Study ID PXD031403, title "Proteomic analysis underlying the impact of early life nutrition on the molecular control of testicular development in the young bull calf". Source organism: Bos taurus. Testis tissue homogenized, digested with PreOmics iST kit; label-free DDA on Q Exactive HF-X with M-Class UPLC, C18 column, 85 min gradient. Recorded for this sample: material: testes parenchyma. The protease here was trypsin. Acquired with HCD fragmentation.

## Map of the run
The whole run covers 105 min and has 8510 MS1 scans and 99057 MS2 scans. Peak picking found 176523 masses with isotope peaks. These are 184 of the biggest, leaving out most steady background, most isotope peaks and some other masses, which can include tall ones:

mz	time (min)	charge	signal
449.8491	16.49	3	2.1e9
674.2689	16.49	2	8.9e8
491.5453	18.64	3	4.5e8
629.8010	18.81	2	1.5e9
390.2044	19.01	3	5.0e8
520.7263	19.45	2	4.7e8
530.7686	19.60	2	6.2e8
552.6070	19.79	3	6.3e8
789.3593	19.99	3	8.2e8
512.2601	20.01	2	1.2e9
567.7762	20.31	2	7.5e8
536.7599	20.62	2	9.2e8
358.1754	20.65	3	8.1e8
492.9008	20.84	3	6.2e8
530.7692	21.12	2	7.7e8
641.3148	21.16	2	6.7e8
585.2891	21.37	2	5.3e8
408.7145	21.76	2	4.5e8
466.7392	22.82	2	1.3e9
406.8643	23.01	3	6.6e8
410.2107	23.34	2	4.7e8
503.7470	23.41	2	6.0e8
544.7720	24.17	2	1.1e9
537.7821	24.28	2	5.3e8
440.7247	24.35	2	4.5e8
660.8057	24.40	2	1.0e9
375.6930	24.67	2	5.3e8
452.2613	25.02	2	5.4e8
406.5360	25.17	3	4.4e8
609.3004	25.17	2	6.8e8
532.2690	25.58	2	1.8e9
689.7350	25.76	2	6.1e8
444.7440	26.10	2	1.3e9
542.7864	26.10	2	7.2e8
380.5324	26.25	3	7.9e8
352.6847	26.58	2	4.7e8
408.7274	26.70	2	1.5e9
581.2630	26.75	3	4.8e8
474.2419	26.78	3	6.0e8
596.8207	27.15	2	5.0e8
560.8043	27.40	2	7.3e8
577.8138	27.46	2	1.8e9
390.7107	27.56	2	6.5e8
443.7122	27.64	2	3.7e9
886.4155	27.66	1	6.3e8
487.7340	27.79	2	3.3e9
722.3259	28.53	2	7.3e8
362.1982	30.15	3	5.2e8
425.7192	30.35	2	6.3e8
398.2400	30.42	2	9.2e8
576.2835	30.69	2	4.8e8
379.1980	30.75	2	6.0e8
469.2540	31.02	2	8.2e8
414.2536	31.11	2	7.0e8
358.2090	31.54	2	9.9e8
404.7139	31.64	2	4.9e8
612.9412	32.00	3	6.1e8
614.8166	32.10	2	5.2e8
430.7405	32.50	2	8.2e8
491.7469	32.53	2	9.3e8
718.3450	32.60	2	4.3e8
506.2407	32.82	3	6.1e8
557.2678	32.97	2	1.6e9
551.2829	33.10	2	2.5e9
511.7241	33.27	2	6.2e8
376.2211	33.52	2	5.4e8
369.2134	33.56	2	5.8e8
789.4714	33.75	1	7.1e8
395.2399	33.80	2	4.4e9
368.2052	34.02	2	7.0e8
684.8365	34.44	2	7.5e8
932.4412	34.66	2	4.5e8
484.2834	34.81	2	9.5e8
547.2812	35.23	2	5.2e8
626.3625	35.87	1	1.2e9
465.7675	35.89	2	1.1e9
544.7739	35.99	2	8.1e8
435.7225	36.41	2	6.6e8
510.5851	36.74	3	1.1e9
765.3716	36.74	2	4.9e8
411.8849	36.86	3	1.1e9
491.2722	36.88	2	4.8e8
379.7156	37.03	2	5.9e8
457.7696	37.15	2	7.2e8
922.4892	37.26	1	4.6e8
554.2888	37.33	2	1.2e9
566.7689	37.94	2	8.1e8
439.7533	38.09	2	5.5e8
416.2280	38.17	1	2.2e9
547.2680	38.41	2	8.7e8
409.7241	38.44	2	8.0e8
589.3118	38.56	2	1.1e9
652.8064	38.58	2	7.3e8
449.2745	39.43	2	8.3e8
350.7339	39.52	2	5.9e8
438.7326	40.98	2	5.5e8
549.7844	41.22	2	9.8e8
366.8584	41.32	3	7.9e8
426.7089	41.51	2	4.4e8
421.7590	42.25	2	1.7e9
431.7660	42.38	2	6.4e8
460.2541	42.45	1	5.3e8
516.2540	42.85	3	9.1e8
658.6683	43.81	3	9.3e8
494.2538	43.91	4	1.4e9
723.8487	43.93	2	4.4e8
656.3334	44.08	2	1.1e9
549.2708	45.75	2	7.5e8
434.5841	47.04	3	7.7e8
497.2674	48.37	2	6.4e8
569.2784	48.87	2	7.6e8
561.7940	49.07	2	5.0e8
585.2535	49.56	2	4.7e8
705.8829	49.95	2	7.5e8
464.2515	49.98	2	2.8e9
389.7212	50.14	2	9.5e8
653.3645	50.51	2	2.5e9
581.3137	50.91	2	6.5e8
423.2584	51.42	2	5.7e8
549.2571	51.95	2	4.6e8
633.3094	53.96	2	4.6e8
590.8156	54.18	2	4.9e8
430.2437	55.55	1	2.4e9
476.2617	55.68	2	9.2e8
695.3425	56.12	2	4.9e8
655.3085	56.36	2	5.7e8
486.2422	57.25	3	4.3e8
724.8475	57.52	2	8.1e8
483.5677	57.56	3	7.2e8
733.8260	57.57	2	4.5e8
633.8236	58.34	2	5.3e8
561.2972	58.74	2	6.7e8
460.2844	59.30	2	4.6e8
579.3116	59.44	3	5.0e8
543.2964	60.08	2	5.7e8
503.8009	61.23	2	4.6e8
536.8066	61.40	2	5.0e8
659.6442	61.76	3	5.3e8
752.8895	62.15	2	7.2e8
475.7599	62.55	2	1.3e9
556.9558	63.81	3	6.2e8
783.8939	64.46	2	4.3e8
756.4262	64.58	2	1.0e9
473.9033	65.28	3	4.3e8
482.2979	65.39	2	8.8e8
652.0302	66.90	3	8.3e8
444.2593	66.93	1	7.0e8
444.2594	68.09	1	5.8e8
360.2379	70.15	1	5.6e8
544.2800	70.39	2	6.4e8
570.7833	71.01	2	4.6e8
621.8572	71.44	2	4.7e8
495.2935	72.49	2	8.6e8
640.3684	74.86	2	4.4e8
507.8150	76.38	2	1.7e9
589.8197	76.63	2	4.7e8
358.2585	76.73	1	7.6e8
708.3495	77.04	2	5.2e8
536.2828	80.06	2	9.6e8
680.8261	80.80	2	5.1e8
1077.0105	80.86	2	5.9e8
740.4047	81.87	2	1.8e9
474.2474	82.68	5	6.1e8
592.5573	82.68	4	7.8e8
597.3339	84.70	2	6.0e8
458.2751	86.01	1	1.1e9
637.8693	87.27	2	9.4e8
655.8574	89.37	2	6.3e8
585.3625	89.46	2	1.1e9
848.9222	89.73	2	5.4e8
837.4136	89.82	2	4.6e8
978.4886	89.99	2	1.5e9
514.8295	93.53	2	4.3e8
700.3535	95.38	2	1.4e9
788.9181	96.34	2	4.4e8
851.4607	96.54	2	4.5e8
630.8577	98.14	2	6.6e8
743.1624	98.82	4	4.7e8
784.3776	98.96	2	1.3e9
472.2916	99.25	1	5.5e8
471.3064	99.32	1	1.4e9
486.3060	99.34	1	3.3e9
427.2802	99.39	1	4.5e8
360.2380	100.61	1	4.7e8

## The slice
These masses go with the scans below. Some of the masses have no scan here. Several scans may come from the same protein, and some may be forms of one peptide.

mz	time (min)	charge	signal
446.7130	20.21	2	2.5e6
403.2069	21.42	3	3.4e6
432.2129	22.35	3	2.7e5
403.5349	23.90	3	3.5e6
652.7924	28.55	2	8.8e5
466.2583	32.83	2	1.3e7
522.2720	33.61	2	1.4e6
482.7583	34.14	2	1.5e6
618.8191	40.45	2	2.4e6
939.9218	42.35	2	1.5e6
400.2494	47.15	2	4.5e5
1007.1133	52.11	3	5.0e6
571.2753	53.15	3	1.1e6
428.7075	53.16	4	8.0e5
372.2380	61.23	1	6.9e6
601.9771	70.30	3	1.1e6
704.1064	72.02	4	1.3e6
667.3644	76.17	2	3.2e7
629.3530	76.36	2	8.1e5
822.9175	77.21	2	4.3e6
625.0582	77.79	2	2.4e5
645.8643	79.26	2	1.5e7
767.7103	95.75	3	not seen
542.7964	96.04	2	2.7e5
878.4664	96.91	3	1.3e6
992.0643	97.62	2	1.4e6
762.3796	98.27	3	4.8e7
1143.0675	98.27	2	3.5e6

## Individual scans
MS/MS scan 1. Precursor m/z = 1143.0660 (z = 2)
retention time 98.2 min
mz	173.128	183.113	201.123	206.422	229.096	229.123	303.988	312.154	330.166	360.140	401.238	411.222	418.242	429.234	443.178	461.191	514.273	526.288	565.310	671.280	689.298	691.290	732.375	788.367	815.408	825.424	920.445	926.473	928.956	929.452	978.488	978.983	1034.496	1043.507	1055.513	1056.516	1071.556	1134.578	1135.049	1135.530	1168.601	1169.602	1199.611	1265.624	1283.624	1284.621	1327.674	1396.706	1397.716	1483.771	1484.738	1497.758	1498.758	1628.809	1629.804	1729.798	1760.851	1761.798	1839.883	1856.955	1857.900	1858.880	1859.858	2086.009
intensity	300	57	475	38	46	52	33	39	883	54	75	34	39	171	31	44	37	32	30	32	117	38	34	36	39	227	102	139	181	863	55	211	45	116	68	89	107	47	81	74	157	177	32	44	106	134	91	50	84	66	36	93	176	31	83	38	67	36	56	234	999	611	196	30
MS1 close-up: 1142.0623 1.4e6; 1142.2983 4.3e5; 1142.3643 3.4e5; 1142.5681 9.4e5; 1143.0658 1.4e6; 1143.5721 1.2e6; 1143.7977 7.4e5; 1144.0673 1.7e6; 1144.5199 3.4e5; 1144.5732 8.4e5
Putative peptide: TVEVPMMTLDLETPYFRDK
Conf.: very high
From: Serpin A3-5 (SERPINA3-5, A2I7N1)
Fragment annotation:
a2: 173.128
b2-18: 183.113
b2: 201.123
b3-18: 312.154
b3: 330.166
int PMM: 360.140
a4: 401.238
b4-18: 411.222
y3: 418.242
b4: 429.234
int PMMT: 461.191
b5: 526.288
y4: 565.310
int PMMTLD: 689.298
b7: 788.367
y6: 825.424
y15-17^2+: 920.445
y7: 926.473
y15^2+: 928.956
y16^2+: 978.488
y17-17^2+: 1034.496
y8: 1055.513
y8 M+1: 1056.516
y9: 1168.601
y9 M+1: 1169.602
y10-18: 1265.624
y10: 1283.624
y10 M+1: 1284.621
y11: 1396.706
y11 M+1: 1397.716
y12: 1497.758
y13: 1628.809
y15-17: 1839.883

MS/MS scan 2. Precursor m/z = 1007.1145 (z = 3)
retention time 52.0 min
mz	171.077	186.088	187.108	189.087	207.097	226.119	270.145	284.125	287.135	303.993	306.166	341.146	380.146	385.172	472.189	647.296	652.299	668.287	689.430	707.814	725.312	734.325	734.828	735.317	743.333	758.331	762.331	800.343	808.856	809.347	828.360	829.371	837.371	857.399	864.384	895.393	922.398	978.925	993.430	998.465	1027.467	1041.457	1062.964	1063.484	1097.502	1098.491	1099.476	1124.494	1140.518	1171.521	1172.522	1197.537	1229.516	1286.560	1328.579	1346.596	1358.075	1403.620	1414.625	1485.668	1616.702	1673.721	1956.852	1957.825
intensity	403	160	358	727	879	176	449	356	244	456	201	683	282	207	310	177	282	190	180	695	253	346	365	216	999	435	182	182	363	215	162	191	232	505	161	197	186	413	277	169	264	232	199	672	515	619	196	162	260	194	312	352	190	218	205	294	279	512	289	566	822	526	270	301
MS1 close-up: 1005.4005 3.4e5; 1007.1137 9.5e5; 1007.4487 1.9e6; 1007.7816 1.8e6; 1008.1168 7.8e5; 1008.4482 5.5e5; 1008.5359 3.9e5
Putative peptide: YTDLPHGATSENQAMGPADPASESTGQVST
Conf.: high
From: dCTP pyrophosphatase 1 (DCTPP1, Q32KY6)
Fragment annotation:
int GQ: 186.088
int VS: 187.108
y2-18: 189.087
y2: 207.097
int GPA: 226.119
int PAD: 284.125
int TGQ: 287.135
y3: 306.166
int GPAD: 341.146
b3: 380.146
int PASE: 385.172
b13^2+: 707.814
b14-18^2+: 734.325
b14-17^2+: 734.828
b14^2+: 743.333
b15-17^2+: 800.343
b15^2+: 808.856
b16-18^2+: 828.360
b16^2+: 837.371
y9: 895.393
b19^2+: 978.925
b20^2+: 1027.467
b21^2+: 1062.964
y11: 1063.484
b11: 1172.522
b12: 1286.560
y14-18: 1328.579
y14: 1346.596
y15: 1403.620
b13: 1414.625
b14: 1485.668
b15: 1616.702
b16: 1673.721
b19: 1956.852

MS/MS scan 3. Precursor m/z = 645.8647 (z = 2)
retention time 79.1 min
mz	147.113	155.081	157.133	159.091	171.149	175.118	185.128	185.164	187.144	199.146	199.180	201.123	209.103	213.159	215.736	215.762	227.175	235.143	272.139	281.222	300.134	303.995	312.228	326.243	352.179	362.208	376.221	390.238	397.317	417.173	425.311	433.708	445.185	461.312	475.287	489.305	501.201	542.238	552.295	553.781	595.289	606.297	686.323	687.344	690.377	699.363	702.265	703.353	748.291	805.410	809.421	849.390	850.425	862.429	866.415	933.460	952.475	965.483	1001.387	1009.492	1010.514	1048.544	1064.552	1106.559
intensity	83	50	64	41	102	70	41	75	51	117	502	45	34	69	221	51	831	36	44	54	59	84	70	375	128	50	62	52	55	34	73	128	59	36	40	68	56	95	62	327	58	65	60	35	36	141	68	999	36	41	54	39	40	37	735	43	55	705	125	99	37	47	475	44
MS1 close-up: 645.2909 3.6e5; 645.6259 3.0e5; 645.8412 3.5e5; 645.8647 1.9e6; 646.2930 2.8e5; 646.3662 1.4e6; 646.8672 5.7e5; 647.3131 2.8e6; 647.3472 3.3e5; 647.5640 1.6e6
Putative peptide: unknown

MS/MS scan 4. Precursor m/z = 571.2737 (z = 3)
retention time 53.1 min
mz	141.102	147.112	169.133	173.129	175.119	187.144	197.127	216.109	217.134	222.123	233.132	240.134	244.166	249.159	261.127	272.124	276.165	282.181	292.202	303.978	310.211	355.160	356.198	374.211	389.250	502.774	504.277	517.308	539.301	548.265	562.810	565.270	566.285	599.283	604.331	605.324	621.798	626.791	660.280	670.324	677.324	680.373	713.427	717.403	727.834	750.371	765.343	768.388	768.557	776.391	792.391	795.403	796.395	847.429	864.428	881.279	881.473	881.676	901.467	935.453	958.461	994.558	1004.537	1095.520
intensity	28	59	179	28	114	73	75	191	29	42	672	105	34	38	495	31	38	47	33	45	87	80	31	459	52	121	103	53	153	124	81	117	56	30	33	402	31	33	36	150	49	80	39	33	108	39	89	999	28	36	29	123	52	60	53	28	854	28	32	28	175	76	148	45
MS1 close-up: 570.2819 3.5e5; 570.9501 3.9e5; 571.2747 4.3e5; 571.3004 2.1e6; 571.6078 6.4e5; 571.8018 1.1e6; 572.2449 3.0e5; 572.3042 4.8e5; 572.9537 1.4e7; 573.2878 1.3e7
Putative peptide: EKDPFHYDYQTLR
Conf.: very high
From: FXYD domain-containing ion transport regulator 6 (FXYD6, Q3MHZ5)
Fragment annotation:
y1: 175.119
b2-18: 240.134
b3-18: 355.160
y3: 389.250
y4: 517.308
y8^2+: 548.265
p-18^3+: 565.270
b5-18: 599.283
y9^2+: 621.798
y10^2+: 670.324
y5: 680.373
y11^2+: 727.834
y6: 795.403
y7: 958.461
y8: 1095.520
Another precursor seems to contribute: M(+15.99)LLYTEVTR (2+, m/z 571.30): b2 261.127, y2 276.165, b3 374.211, y4 504.277, y5 605.324, y6 768.388, y7 881.473, y8 994.558

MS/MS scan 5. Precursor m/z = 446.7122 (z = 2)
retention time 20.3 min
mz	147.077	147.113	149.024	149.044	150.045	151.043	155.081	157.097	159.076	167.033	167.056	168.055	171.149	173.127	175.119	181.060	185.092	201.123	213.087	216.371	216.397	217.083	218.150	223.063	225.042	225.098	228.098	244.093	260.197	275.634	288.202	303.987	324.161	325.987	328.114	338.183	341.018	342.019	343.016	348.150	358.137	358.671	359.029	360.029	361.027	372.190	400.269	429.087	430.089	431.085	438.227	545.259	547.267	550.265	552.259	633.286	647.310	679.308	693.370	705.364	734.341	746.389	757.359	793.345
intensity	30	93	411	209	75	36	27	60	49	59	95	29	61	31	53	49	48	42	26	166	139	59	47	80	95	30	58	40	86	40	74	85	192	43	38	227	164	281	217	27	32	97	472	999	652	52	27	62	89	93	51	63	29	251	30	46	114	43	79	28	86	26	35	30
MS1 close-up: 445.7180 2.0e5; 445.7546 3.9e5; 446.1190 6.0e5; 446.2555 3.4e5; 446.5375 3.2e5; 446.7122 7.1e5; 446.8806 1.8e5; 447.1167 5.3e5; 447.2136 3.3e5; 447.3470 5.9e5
Putative peptide: GTSPPDYR
Conf.: very high
From: TBC1 domain family member 9B (TBC1D9B, A7MBG5)
Fragment annotation:
b2: 159.076
y1: 175.119
b3-18: 228.098
y4^2+: 275.634
y5^2+: 324.161
y2: 338.183
y6-18^2+: 358.671
y4: 550.265
y5: 647.310
y6: 734.341

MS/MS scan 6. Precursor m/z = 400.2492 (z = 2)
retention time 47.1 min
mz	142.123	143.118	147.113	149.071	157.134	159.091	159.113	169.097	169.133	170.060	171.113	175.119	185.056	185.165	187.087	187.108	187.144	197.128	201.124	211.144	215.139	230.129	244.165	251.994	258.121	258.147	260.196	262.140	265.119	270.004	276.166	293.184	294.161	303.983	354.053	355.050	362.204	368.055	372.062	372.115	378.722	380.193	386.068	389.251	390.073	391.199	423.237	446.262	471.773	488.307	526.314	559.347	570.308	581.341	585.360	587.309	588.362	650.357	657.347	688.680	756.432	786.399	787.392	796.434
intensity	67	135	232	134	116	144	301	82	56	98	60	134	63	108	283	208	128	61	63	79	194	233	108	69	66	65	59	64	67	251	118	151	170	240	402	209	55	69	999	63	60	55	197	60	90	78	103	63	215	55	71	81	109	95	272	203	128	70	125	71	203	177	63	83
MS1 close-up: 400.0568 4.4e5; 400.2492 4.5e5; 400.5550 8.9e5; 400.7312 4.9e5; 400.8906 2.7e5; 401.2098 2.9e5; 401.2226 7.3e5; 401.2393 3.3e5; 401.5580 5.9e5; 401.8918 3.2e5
Putative peptide: LTPLLDK
Conf.: high
From: Mediator of RNA polymerase II transcription subunit 24 (MED24, A0A3Q1MN23)
Fragment annotation:
y1: 147.113
a2: 187.144
b2-18: 197.128
b2: 215.139
y2: 262.140
y5^2+: 293.184
y4: 488.307
y5: 585.360

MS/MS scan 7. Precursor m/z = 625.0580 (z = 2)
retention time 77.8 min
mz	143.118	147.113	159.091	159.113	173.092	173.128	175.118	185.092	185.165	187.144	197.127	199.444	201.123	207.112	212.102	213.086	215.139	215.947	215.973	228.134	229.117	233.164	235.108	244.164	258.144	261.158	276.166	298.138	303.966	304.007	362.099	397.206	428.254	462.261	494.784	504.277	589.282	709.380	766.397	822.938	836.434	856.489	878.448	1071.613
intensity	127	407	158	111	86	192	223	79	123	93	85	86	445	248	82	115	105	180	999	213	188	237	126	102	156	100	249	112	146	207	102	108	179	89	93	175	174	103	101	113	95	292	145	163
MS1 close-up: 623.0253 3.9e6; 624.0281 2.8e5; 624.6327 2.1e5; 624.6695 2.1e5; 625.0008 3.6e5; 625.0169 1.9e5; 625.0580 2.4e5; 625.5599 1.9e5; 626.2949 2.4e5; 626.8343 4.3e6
Putative peptide: no reliable match

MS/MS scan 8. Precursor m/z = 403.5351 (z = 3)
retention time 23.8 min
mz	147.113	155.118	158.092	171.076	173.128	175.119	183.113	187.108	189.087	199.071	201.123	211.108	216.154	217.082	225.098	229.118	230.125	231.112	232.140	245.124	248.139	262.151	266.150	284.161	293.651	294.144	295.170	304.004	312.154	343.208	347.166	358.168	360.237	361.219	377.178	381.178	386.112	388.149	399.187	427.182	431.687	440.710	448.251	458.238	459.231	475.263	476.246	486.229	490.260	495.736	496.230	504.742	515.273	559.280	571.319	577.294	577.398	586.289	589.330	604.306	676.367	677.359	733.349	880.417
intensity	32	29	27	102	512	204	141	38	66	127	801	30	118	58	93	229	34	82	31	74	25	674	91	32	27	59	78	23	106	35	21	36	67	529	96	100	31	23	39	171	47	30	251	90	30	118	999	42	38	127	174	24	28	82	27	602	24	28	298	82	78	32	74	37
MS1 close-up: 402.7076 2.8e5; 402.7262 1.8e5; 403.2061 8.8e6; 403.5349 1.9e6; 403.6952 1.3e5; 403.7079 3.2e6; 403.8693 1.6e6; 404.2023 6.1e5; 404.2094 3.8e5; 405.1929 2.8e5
Putative peptide: TVQFEEN(+0.98)GRK
Conf.: moderate
Competing matches: TVQFEENGR(+0.98)K (very low)
The doubt is over which residue is modified.
From: T-complex protein 1 subunit gamma (CCT3, Q3T0K2)
Fragment annotation for the first candidate:
y1: 147.113
a2: 173.128
b2-18: 183.113
b2: 201.123
y5-18^2+: 293.651
y5-17^2+: 294.144
b3-17: 312.154
y3-17: 343.208
y6-18^2+: 358.168
y3: 360.237
y7^2+: 440.710
b4-18: 458.238
y4: 475.263
b4: 476.246
y8-18^2+: 495.736
y8-17^2+: 496.230
y8^2+: 504.742
y5-18: 586.289
y5: 604.306
y6: 733.349
y7: 880.417

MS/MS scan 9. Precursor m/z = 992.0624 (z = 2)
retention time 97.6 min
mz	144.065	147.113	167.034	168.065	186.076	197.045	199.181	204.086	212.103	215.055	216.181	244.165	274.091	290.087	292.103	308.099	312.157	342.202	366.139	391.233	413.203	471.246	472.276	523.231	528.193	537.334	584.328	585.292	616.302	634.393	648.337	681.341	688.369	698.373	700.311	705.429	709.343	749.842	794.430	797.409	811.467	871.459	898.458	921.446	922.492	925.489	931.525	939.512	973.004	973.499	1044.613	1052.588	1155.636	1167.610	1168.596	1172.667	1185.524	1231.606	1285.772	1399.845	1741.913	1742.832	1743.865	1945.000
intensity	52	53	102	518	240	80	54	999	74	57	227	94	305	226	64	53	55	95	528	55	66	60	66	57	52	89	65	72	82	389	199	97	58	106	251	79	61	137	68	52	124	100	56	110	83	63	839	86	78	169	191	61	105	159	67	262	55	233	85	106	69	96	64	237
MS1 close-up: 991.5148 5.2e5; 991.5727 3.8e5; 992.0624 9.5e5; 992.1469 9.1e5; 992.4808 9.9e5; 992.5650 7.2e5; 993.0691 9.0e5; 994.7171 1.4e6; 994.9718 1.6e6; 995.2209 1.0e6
Putative peptide: LLDLENIQIPEAPPPVPK
Conf.: very high
From: Engulfment and cell motility protein 2 (ELMO2, A4FUD6)
Fragment annotation:
y1: 147.113
a2: 199.181
y2: 244.165
b3: 342.202
int PPPV: 391.233
int LDLE: 471.246
y5: 537.334
b5: 584.328
y6: 634.393
b6-17: 681.341
b6: 698.373
y7: 705.429
b7-17: 794.430
b7: 811.467
b8-17: 922.492
y9: 931.525
b8: 939.512
y10: 1044.613
b9: 1052.588
y11-17: 1155.636
y11: 1172.667

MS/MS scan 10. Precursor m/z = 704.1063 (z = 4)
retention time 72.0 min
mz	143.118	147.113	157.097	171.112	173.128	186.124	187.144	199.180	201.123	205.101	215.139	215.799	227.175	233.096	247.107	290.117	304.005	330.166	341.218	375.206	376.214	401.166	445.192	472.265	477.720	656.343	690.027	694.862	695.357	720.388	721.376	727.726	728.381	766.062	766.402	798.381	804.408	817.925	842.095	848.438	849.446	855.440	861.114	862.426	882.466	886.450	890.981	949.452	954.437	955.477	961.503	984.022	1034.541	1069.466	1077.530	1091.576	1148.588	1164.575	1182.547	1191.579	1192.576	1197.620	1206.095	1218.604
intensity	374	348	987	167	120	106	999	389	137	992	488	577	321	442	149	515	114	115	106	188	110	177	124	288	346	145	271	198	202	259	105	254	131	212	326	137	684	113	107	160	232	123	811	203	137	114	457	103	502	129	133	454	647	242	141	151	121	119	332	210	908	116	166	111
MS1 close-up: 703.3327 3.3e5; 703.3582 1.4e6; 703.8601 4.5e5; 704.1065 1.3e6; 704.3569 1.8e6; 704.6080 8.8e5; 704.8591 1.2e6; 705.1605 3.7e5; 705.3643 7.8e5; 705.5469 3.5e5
Putative peptide: TMGIDDLTGEPLVQREDDRPETVVK
Conf.: high
From: GTP:AMP phosphotransferase AK3, mitochondrial (AK3, P08760)
Fragment annotation:
int GI-28: 143.118
y1: 147.113
int GI: 171.112
y3^2+: 173.128
int TV: 201.123
a2: 205.101
y4-17^2+: 215.139
b2: 233.096
b3: 290.117
int DLT: 330.166
int LVQ: 341.218
int GIDD: 401.166
int DDLT: 445.192
y8^2+: 472.265
y17^3+: 656.343
y18^3+: 690.027
y19^3+: 727.726
y20^3+: 766.062
y20^3+ M+1: 766.402
y21^3+: 804.408
y22^3+: 842.095
y23^3+: 861.114
y15-17^2+: 882.466
y15^2+: 890.981
y17^2+: 984.022
y18^2+: 1034.541
y20^2+: 1148.588
y21^2+: 1206.095

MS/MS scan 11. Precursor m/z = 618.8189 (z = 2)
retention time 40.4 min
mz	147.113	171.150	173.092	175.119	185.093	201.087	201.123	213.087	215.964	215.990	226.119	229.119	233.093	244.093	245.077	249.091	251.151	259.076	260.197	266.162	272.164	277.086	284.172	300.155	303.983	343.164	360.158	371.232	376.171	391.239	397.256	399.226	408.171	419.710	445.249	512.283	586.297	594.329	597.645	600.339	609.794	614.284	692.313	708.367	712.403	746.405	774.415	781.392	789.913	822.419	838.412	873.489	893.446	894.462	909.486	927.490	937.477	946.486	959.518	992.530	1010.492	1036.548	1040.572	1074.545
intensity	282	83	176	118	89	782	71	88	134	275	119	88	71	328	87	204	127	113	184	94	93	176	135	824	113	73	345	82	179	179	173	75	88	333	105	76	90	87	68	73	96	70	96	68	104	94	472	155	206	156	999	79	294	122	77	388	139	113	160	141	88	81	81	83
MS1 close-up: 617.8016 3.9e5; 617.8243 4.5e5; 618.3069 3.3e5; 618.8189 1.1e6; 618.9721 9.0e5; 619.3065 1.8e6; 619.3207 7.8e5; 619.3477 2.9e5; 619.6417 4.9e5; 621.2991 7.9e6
Putative peptide: AEVVPM(+15.99)YGVQK
Conf.: very high
From: Growth hormone inducible transmembrane protein (GHITM, Q3SZK3)
Fragment annotation:
y1: 147.113
a2: 173.092
b2: 201.087
a3: 272.164
b3: 300.155
b4: 399.226
y7^2+: 419.710
y5: 594.329
y7-64: 774.415
y7: 838.412
y8: 937.477
y9: 1036.548
Another precursor seems to contribute: M(+15.99)ESSINHISQTVDIHK (3+, m/z 618.97): b2 277.086, y2 284.172, y3 397.256, y4 512.283, y6 712.403, y8 927.490, y9 1040.572

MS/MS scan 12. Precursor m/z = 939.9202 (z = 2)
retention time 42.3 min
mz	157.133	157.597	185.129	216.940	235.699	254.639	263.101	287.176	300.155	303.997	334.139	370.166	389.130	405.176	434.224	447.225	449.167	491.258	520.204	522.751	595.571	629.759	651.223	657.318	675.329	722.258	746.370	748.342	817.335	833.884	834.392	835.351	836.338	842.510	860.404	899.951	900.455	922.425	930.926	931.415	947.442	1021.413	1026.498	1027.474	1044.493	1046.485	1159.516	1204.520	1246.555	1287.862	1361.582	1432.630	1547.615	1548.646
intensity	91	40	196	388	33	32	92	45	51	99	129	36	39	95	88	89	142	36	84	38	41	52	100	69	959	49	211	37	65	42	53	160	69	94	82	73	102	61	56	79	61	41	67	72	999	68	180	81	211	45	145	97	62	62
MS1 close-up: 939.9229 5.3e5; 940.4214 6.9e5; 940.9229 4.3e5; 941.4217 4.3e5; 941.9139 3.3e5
Putative peptide: IAFDADSDPSNAPGSGTEK
Conf.: very high
From: Engulfment and cell motility protein 2 (ELMO2, A4FUD6)
Fragment annotation:
a2: 157.133
b2: 185.129
int FD: 263.101
int AFD: 334.139
int DADS: 389.130
int AFDA: 405.176
y4: 434.224
b4: 447.225
int FDAD: 449.167
y11^2+: 522.751
y7-18: 657.318
y7: 675.329
y8: 746.370
b8-18: 817.335
b8: 835.351
y9: 860.404
p-18^2+: 930.926
p-17^2+: 931.415
y10: 947.442
y11-18: 1026.498
y11-17: 1027.474
y11: 1044.493
y12: 1159.516
b12: 1204.520
y13: 1246.555
y14: 1361.582
y15: 1432.630

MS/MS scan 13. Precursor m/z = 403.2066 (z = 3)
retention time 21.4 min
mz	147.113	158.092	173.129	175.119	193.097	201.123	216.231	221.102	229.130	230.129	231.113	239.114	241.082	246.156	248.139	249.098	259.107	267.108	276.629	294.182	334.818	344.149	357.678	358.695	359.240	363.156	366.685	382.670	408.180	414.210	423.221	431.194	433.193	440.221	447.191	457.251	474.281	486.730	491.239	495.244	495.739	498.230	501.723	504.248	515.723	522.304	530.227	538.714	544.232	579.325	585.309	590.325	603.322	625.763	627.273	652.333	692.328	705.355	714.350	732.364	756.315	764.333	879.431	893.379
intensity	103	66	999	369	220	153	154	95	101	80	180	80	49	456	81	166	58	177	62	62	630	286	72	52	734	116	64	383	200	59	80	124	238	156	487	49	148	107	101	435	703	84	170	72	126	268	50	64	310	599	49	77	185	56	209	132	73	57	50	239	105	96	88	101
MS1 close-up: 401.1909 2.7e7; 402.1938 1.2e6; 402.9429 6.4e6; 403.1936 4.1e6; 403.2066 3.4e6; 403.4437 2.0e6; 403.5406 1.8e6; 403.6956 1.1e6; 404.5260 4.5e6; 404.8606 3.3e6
Putative peptide: TVQFEENGRK
Conf.: very high
From: T-complex protein 1 subunit gamma (CCT3, Q3T0K2)
Fragment annotation:
y1: 147.113
a2: 173.129
b2: 201.123
y4-17^2+: 229.130
y6-18^2+: 357.678
y6^2+: 366.685
y7^2+: 440.221
y4-17: 457.251
y4: 474.281
y8-18^2+: 495.244
y8-17^2+: 495.739
y8^2+: 504.248
y5-18: 585.309
y5: 603.322
y6-18: 714.350
y6: 732.364
y7: 879.431
Another precursor seems to contribute: HEERPDEHGYIAR (4+, m/z 402.94): y1 175.119, y2 246.156, b2 267.108, y3 359.240, y4 522.304, y5 579.325, b6 764.333, b7 893.379

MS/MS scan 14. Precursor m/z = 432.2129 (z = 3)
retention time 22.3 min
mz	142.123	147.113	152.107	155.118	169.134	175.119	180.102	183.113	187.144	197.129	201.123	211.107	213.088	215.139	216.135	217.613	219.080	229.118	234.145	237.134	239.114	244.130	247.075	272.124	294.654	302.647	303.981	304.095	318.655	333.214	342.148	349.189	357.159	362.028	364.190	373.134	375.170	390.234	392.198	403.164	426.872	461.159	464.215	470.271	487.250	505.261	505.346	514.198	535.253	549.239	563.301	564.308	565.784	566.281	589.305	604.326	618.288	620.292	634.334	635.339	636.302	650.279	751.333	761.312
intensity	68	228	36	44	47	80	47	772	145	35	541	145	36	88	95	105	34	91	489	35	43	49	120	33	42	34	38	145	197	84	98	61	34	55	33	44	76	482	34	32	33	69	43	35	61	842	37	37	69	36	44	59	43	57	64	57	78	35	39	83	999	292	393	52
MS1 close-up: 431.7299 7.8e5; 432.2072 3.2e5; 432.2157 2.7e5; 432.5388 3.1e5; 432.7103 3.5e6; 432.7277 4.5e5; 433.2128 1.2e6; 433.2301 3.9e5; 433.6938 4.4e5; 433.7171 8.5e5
Putative peptide: no peptide assigned

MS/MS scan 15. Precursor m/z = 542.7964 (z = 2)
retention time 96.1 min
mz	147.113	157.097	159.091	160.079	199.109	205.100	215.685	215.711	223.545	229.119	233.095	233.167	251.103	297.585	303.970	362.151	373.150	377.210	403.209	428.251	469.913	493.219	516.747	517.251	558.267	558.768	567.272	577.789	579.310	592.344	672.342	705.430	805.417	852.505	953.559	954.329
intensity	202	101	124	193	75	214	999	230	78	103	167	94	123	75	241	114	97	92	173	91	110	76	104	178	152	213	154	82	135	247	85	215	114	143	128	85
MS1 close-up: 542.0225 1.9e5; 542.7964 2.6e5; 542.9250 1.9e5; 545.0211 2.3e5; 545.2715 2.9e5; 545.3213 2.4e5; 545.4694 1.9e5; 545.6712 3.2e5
Putative peptide: MTFLFANLK
Conf.: very high
From: TBC1 domain family member 9B (TBC1D9B, A7MBG5)
Fragment annotation:
y1: 147.113
a2: 205.100
b2: 233.095
b3-18: 362.151
y4-17: 428.251
y5: 592.344
y6: 705.430
y7: 852.505
y8: 953.559

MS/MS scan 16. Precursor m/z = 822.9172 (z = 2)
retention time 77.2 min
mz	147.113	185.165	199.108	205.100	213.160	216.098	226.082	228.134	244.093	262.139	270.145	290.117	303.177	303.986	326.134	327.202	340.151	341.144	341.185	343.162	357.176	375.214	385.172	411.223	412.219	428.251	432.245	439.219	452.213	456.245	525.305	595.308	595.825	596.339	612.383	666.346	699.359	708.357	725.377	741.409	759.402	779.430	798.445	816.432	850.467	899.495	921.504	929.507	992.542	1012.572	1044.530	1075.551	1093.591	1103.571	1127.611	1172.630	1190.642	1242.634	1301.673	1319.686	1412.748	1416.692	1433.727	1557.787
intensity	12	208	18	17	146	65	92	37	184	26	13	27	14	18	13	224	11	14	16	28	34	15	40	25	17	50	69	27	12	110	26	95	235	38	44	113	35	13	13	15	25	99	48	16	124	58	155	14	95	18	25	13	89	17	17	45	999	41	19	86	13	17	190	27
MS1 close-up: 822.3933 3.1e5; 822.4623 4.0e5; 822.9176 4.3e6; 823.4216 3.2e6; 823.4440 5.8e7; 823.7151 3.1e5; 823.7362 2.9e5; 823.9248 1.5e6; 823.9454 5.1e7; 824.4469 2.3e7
Putative peptide: TMGIDDLTGEPLVQR
Conf.: high
From: GTP:AMP phosphotransferase AK3, mitochondrial (AK3, P08760)
Fragment annotation:
a2: 205.100
b3: 290.117
y2: 303.177
y5: 612.383
y7: 798.445
y8: 899.495
y9: 1012.572
y10: 1127.611
y11: 1242.634
y13: 1412.748
Another precursor seems to contribute: VINEPTAAALAYGLDK (2+, m/z 823.45): y1 147.113, b2 213.160, y2 262.139, b3 327.202, y4 432.245, b4 456.245, y5 595.308, y6 666.346, y7 779.430, y8 850.467, y9 921.504, y10 992.542, y11 1093.591, y12 1190.642, y13 1319.686, y14 1433.727

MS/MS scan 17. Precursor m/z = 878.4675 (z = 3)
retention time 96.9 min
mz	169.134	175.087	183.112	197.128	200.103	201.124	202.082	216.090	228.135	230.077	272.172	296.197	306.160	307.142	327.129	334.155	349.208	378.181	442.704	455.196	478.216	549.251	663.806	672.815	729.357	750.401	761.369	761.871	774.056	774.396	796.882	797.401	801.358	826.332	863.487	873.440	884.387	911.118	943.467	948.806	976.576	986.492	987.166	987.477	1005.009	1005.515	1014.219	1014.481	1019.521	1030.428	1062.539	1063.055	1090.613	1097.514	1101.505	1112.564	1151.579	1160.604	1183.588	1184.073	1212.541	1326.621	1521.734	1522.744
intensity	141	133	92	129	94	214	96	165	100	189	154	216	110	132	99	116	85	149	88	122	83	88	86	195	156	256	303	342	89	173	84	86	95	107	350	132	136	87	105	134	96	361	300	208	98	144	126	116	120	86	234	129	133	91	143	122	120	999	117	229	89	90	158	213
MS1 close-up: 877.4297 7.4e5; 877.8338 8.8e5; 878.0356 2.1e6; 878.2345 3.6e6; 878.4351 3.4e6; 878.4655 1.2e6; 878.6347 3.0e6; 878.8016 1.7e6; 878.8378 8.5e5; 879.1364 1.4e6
Putative peptide: ISIPVDTSNRDTMLNIINSSITTK
Conf.: high
From: T-complex protein 1 subunit gamma (CCT3, Q3T0K2)
Fragment annotation:
b2-18: 183.112
b2: 201.124
b3-18: 296.197
y3: 349.208
y7: 750.401
y8: 863.487
y9: 976.576
y18^2+: 1005.009
y18^2+ M+1: 1005.515
y19^2+: 1062.539
y10: 1090.613
y21-18^2+: 1151.579
y21^2+: 1160.604

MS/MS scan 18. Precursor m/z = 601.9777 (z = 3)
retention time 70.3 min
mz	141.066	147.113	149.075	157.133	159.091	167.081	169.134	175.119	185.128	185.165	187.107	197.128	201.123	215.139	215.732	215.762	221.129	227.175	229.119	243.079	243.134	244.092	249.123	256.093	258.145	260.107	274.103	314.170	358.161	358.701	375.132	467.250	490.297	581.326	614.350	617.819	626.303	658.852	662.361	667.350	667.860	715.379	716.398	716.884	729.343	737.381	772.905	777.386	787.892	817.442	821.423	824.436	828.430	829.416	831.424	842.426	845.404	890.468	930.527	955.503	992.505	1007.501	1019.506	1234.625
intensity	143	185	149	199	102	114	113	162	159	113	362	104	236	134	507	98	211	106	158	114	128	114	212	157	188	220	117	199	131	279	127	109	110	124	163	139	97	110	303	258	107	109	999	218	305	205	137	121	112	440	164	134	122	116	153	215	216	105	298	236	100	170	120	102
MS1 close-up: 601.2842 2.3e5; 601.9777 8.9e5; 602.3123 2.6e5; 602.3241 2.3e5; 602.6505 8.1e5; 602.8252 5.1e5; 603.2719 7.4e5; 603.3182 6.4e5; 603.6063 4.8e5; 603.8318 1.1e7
Putative peptide: MQDLEAK(+58.01)LTPETLTR
Conf.: moderate
From: Serpin A3-5 (SERPINA3-5, A2I7N1) (or a close relative), if the peptide is right
Fragment annotation:
y1: 175.119
b2-17: 243.079
b2: 260.107
int LEA: 314.170
int DLE: 358.161
y6^2+: 358.701
b3: 375.132
y4: 490.297
y11^2+: 658.852
y6: 716.398
y13^2+: 772.905
y7: 817.442
y14-17^2+: 828.430
y8: 930.527

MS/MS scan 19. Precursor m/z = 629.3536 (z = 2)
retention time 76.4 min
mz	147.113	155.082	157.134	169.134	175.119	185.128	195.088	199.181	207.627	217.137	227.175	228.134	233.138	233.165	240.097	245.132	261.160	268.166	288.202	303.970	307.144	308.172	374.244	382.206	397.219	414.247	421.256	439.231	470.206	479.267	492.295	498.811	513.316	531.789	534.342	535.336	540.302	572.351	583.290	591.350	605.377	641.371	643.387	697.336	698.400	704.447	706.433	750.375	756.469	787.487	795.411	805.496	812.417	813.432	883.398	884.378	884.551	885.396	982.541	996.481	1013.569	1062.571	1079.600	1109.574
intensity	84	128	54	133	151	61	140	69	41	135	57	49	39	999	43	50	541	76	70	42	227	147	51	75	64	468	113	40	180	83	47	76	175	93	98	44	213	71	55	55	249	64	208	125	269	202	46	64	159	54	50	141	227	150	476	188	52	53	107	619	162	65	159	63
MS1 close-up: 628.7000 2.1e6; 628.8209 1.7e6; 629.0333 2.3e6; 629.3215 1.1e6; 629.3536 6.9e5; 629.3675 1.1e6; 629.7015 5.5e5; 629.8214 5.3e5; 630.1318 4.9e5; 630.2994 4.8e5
Putative peptide: LMEQLANLAVR
Conf.: high
From: TBC1 domain family member 9B (TBC1D9B, A7MBG5)
Fragment annotation:
y1: 175.119
a2: 217.137
b2: 245.132
y5: 572.351
y6: 643.387
y7: 756.469
y9: 1013.569
Another precursor seems to contribute: GHLLLAVTPGLNGQVPAAR (3+, m/z 628.70): b2 195.088, b3 308.172, y4 414.247, b4 421.256, y5 513.316, b5 534.342, b6 605.377, y6 641.371, b7 704.447, b8 805.496, y10 982.541, y11 1079.600

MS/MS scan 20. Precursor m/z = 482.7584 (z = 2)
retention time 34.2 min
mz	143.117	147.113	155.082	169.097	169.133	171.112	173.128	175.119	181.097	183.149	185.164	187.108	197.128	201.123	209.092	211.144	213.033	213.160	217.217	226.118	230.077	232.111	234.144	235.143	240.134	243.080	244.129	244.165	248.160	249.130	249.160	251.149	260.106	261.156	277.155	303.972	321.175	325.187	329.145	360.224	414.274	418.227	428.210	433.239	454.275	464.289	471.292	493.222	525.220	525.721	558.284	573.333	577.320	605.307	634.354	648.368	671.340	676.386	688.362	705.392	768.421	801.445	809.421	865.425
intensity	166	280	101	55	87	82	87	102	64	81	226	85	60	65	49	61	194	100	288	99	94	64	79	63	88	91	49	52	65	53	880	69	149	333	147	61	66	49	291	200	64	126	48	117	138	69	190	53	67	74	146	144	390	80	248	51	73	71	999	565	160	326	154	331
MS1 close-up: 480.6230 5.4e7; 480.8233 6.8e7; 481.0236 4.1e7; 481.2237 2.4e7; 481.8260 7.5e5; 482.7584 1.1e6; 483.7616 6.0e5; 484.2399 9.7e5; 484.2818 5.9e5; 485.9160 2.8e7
Putative peptide: YLDNVVNK
Conf.: very high
From: TBC1 domain family member 9B (TBC1D9B, A7MBG5)
Fragment annotation:
y1: 147.113
y2-17: 244.129
a2: 249.160
y2: 261.156
b2: 277.155
int DNV: 329.145
y3: 360.224
y5: 573.333
y6-17: 671.340
y6: 688.362
y7: 801.445

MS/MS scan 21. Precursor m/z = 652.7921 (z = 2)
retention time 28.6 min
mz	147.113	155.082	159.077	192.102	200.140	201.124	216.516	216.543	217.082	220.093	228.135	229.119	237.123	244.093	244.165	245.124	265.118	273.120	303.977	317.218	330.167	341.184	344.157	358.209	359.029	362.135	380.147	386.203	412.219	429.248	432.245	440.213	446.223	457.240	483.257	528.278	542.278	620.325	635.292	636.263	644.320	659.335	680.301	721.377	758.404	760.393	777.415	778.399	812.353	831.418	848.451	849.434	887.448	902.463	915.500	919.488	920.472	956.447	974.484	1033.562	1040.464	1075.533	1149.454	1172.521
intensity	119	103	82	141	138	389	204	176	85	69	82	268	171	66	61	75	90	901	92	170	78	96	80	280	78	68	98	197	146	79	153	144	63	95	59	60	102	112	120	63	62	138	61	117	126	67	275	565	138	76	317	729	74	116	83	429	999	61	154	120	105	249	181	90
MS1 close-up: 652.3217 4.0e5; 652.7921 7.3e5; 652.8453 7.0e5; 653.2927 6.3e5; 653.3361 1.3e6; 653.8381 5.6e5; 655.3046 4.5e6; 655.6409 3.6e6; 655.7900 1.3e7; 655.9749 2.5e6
Putative peptide: YTDLPHGATSEN
Conf.: moderate
From: dCTP pyrophosphatase 1 (DCTPP1, Q32KY6), if the peptide is right
Fragment annotation:
a2: 237.123
y2-18: 244.093
b2: 265.118
b3-18: 362.135
b3: 380.147
y8: 812.353
b9: 956.447
y10: 1040.464
b11: 1172.521

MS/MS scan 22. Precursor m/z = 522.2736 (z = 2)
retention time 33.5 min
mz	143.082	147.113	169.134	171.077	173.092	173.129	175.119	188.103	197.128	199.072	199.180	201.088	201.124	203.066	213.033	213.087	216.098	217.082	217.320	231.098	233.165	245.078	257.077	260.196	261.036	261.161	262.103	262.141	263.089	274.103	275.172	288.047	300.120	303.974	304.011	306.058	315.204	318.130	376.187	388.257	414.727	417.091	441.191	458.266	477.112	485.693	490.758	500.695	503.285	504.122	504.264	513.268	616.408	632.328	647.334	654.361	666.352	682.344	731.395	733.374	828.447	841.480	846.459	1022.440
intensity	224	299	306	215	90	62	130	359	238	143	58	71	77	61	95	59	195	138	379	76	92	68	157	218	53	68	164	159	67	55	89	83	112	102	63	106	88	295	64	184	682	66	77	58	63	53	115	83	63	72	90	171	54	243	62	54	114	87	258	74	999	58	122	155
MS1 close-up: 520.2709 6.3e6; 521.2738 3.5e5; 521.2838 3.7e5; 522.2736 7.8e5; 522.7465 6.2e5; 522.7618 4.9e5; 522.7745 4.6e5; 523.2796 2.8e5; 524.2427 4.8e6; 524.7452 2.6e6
Putative peptide: NTPVEDLGAK
Conf.: very high
From: TBC1 domain family member 9B (TBC1D9B, A7MBG5)
Fragment annotation:
y1: 147.113
a2: 188.103
b2-17: 199.072
y2-17: 201.124
b2: 216.098
y3: 275.172
y4: 388.257
y8^2+: 414.727
y5: 503.285
p-18^2+: 513.268
y6: 632.328
y7: 731.395
y8: 828.447

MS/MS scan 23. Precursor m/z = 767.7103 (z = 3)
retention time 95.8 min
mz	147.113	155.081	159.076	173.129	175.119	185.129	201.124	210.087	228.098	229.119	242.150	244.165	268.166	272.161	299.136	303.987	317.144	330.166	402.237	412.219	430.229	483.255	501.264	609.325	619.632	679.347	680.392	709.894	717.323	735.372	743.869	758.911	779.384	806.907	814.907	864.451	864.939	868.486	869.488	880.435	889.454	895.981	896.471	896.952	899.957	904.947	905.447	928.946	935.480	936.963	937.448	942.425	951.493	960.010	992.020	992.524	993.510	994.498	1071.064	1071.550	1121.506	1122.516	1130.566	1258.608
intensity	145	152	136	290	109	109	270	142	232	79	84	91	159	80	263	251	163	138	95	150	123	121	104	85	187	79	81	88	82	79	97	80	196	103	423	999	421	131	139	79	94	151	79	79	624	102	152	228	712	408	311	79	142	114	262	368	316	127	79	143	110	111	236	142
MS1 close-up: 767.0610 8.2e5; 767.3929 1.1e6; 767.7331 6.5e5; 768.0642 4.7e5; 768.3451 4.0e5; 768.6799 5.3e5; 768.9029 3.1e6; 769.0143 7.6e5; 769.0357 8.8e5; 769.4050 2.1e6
Putative peptide: TVEVPM(+15.99)MTLDLETPYFRDK
Conf.: moderate
Competing matches: TVEVPMM(+15.99)TLDLETPYFRDK (very low)
The doubt is over which residue is modified.
From: Serpin A3-5 (SERPINA3-5, A2I7N1)
Fragment annotation for the first candidate:
y1: 147.113
a2: 173.129
b2: 201.124
b3: 330.166
b6-64: 609.325
y13^2+: 814.907

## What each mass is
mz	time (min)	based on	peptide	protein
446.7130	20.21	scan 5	GTSPPDYR	TBC1D9B
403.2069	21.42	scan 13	TVQFEENGRK	CCT3
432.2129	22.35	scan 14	unlabelled	-
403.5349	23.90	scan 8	TVQFEEN(+0.98)GRK (site uncertain)	CCT3
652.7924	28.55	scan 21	YTDLPHGATSEN (uncertain)	DCTPP1, if the peptide is right
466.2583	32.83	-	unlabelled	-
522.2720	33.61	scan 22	NTPVEDLGAK	TBC1D9B
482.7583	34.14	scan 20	YLDNVVNK	TBC1D9B
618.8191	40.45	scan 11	AEVVPM(+15.99)YGVQK	GHITM
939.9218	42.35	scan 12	IAFDADSDPSNAPGSGTEK	ELMO2
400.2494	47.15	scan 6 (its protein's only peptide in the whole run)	LTPLLDK	MED24 (rests on one peptide)
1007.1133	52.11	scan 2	YTDLPHGATSENQAMGPADPASESTGQVST	DCTPP1
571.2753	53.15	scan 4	EKDPFHYDYQTLR	FXYD6
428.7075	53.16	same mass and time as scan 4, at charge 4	EKDPFHYDYQTLR	FXYD6
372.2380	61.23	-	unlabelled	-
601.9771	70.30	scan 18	MQDLEAK(+58.01)LTPETLTR (uncertain)	SERPINA3-5 (or a close relative), if the peptide is right
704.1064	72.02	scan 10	TMGIDDLTGEPLVQREDDRPETVVK	AK3
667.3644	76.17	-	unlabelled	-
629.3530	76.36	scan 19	LMEQLANLAVR	TBC1D9B
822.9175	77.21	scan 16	TMGIDDLTGEPLVQR	AK3
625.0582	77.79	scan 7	unlabelled	-
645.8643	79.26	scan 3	unlabelled	-
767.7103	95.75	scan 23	TVEVPM(+15.99)MTLDLETPYFRDK (site uncertain)	SERPINA3-5
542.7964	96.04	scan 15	MTFLFANLK	TBC1D9B
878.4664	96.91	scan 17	ISIPVDTSNRDTMLNIINSSITTK	CCT3
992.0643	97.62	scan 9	LLDLENIQIPEAPPPVPK	ELMO2
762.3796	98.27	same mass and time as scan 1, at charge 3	TVEVPMMTLDLETPYFRDK	SERPINA3-5
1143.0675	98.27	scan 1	TVEVPMMTLDLETPYFRDK	SERPINA3-5

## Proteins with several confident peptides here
- Scans 5, 15, 19, 20 and 22: 5 peptides of TBC1 domain family member 9B (TBC1D9B, A7MBG5). These scans cover residues 240-250, 373-381, 462-471, 730-737 and 995-1002 of its 1255 residues.
- Scans 8, 13 and 17: 2 peptides of T-complex protein 1 subunit gamma (CCT3, Q3T0K2). These scans cover residues 140-163 and 182-191 of its 545 residues.
- Scans 9 and 12: 2 peptides of Engulfment and cell motility protein 2 (ELMO2, A4FUD6). These scans cover residues 322-340 and 691-708 of its 720 residues.
- Scans 10 and 16: 2 peptides of GTP:AMP phosphotransferase AK3, mitochondrial (AK3, P08760). These scans cover residues 147-171 of its 227 residues.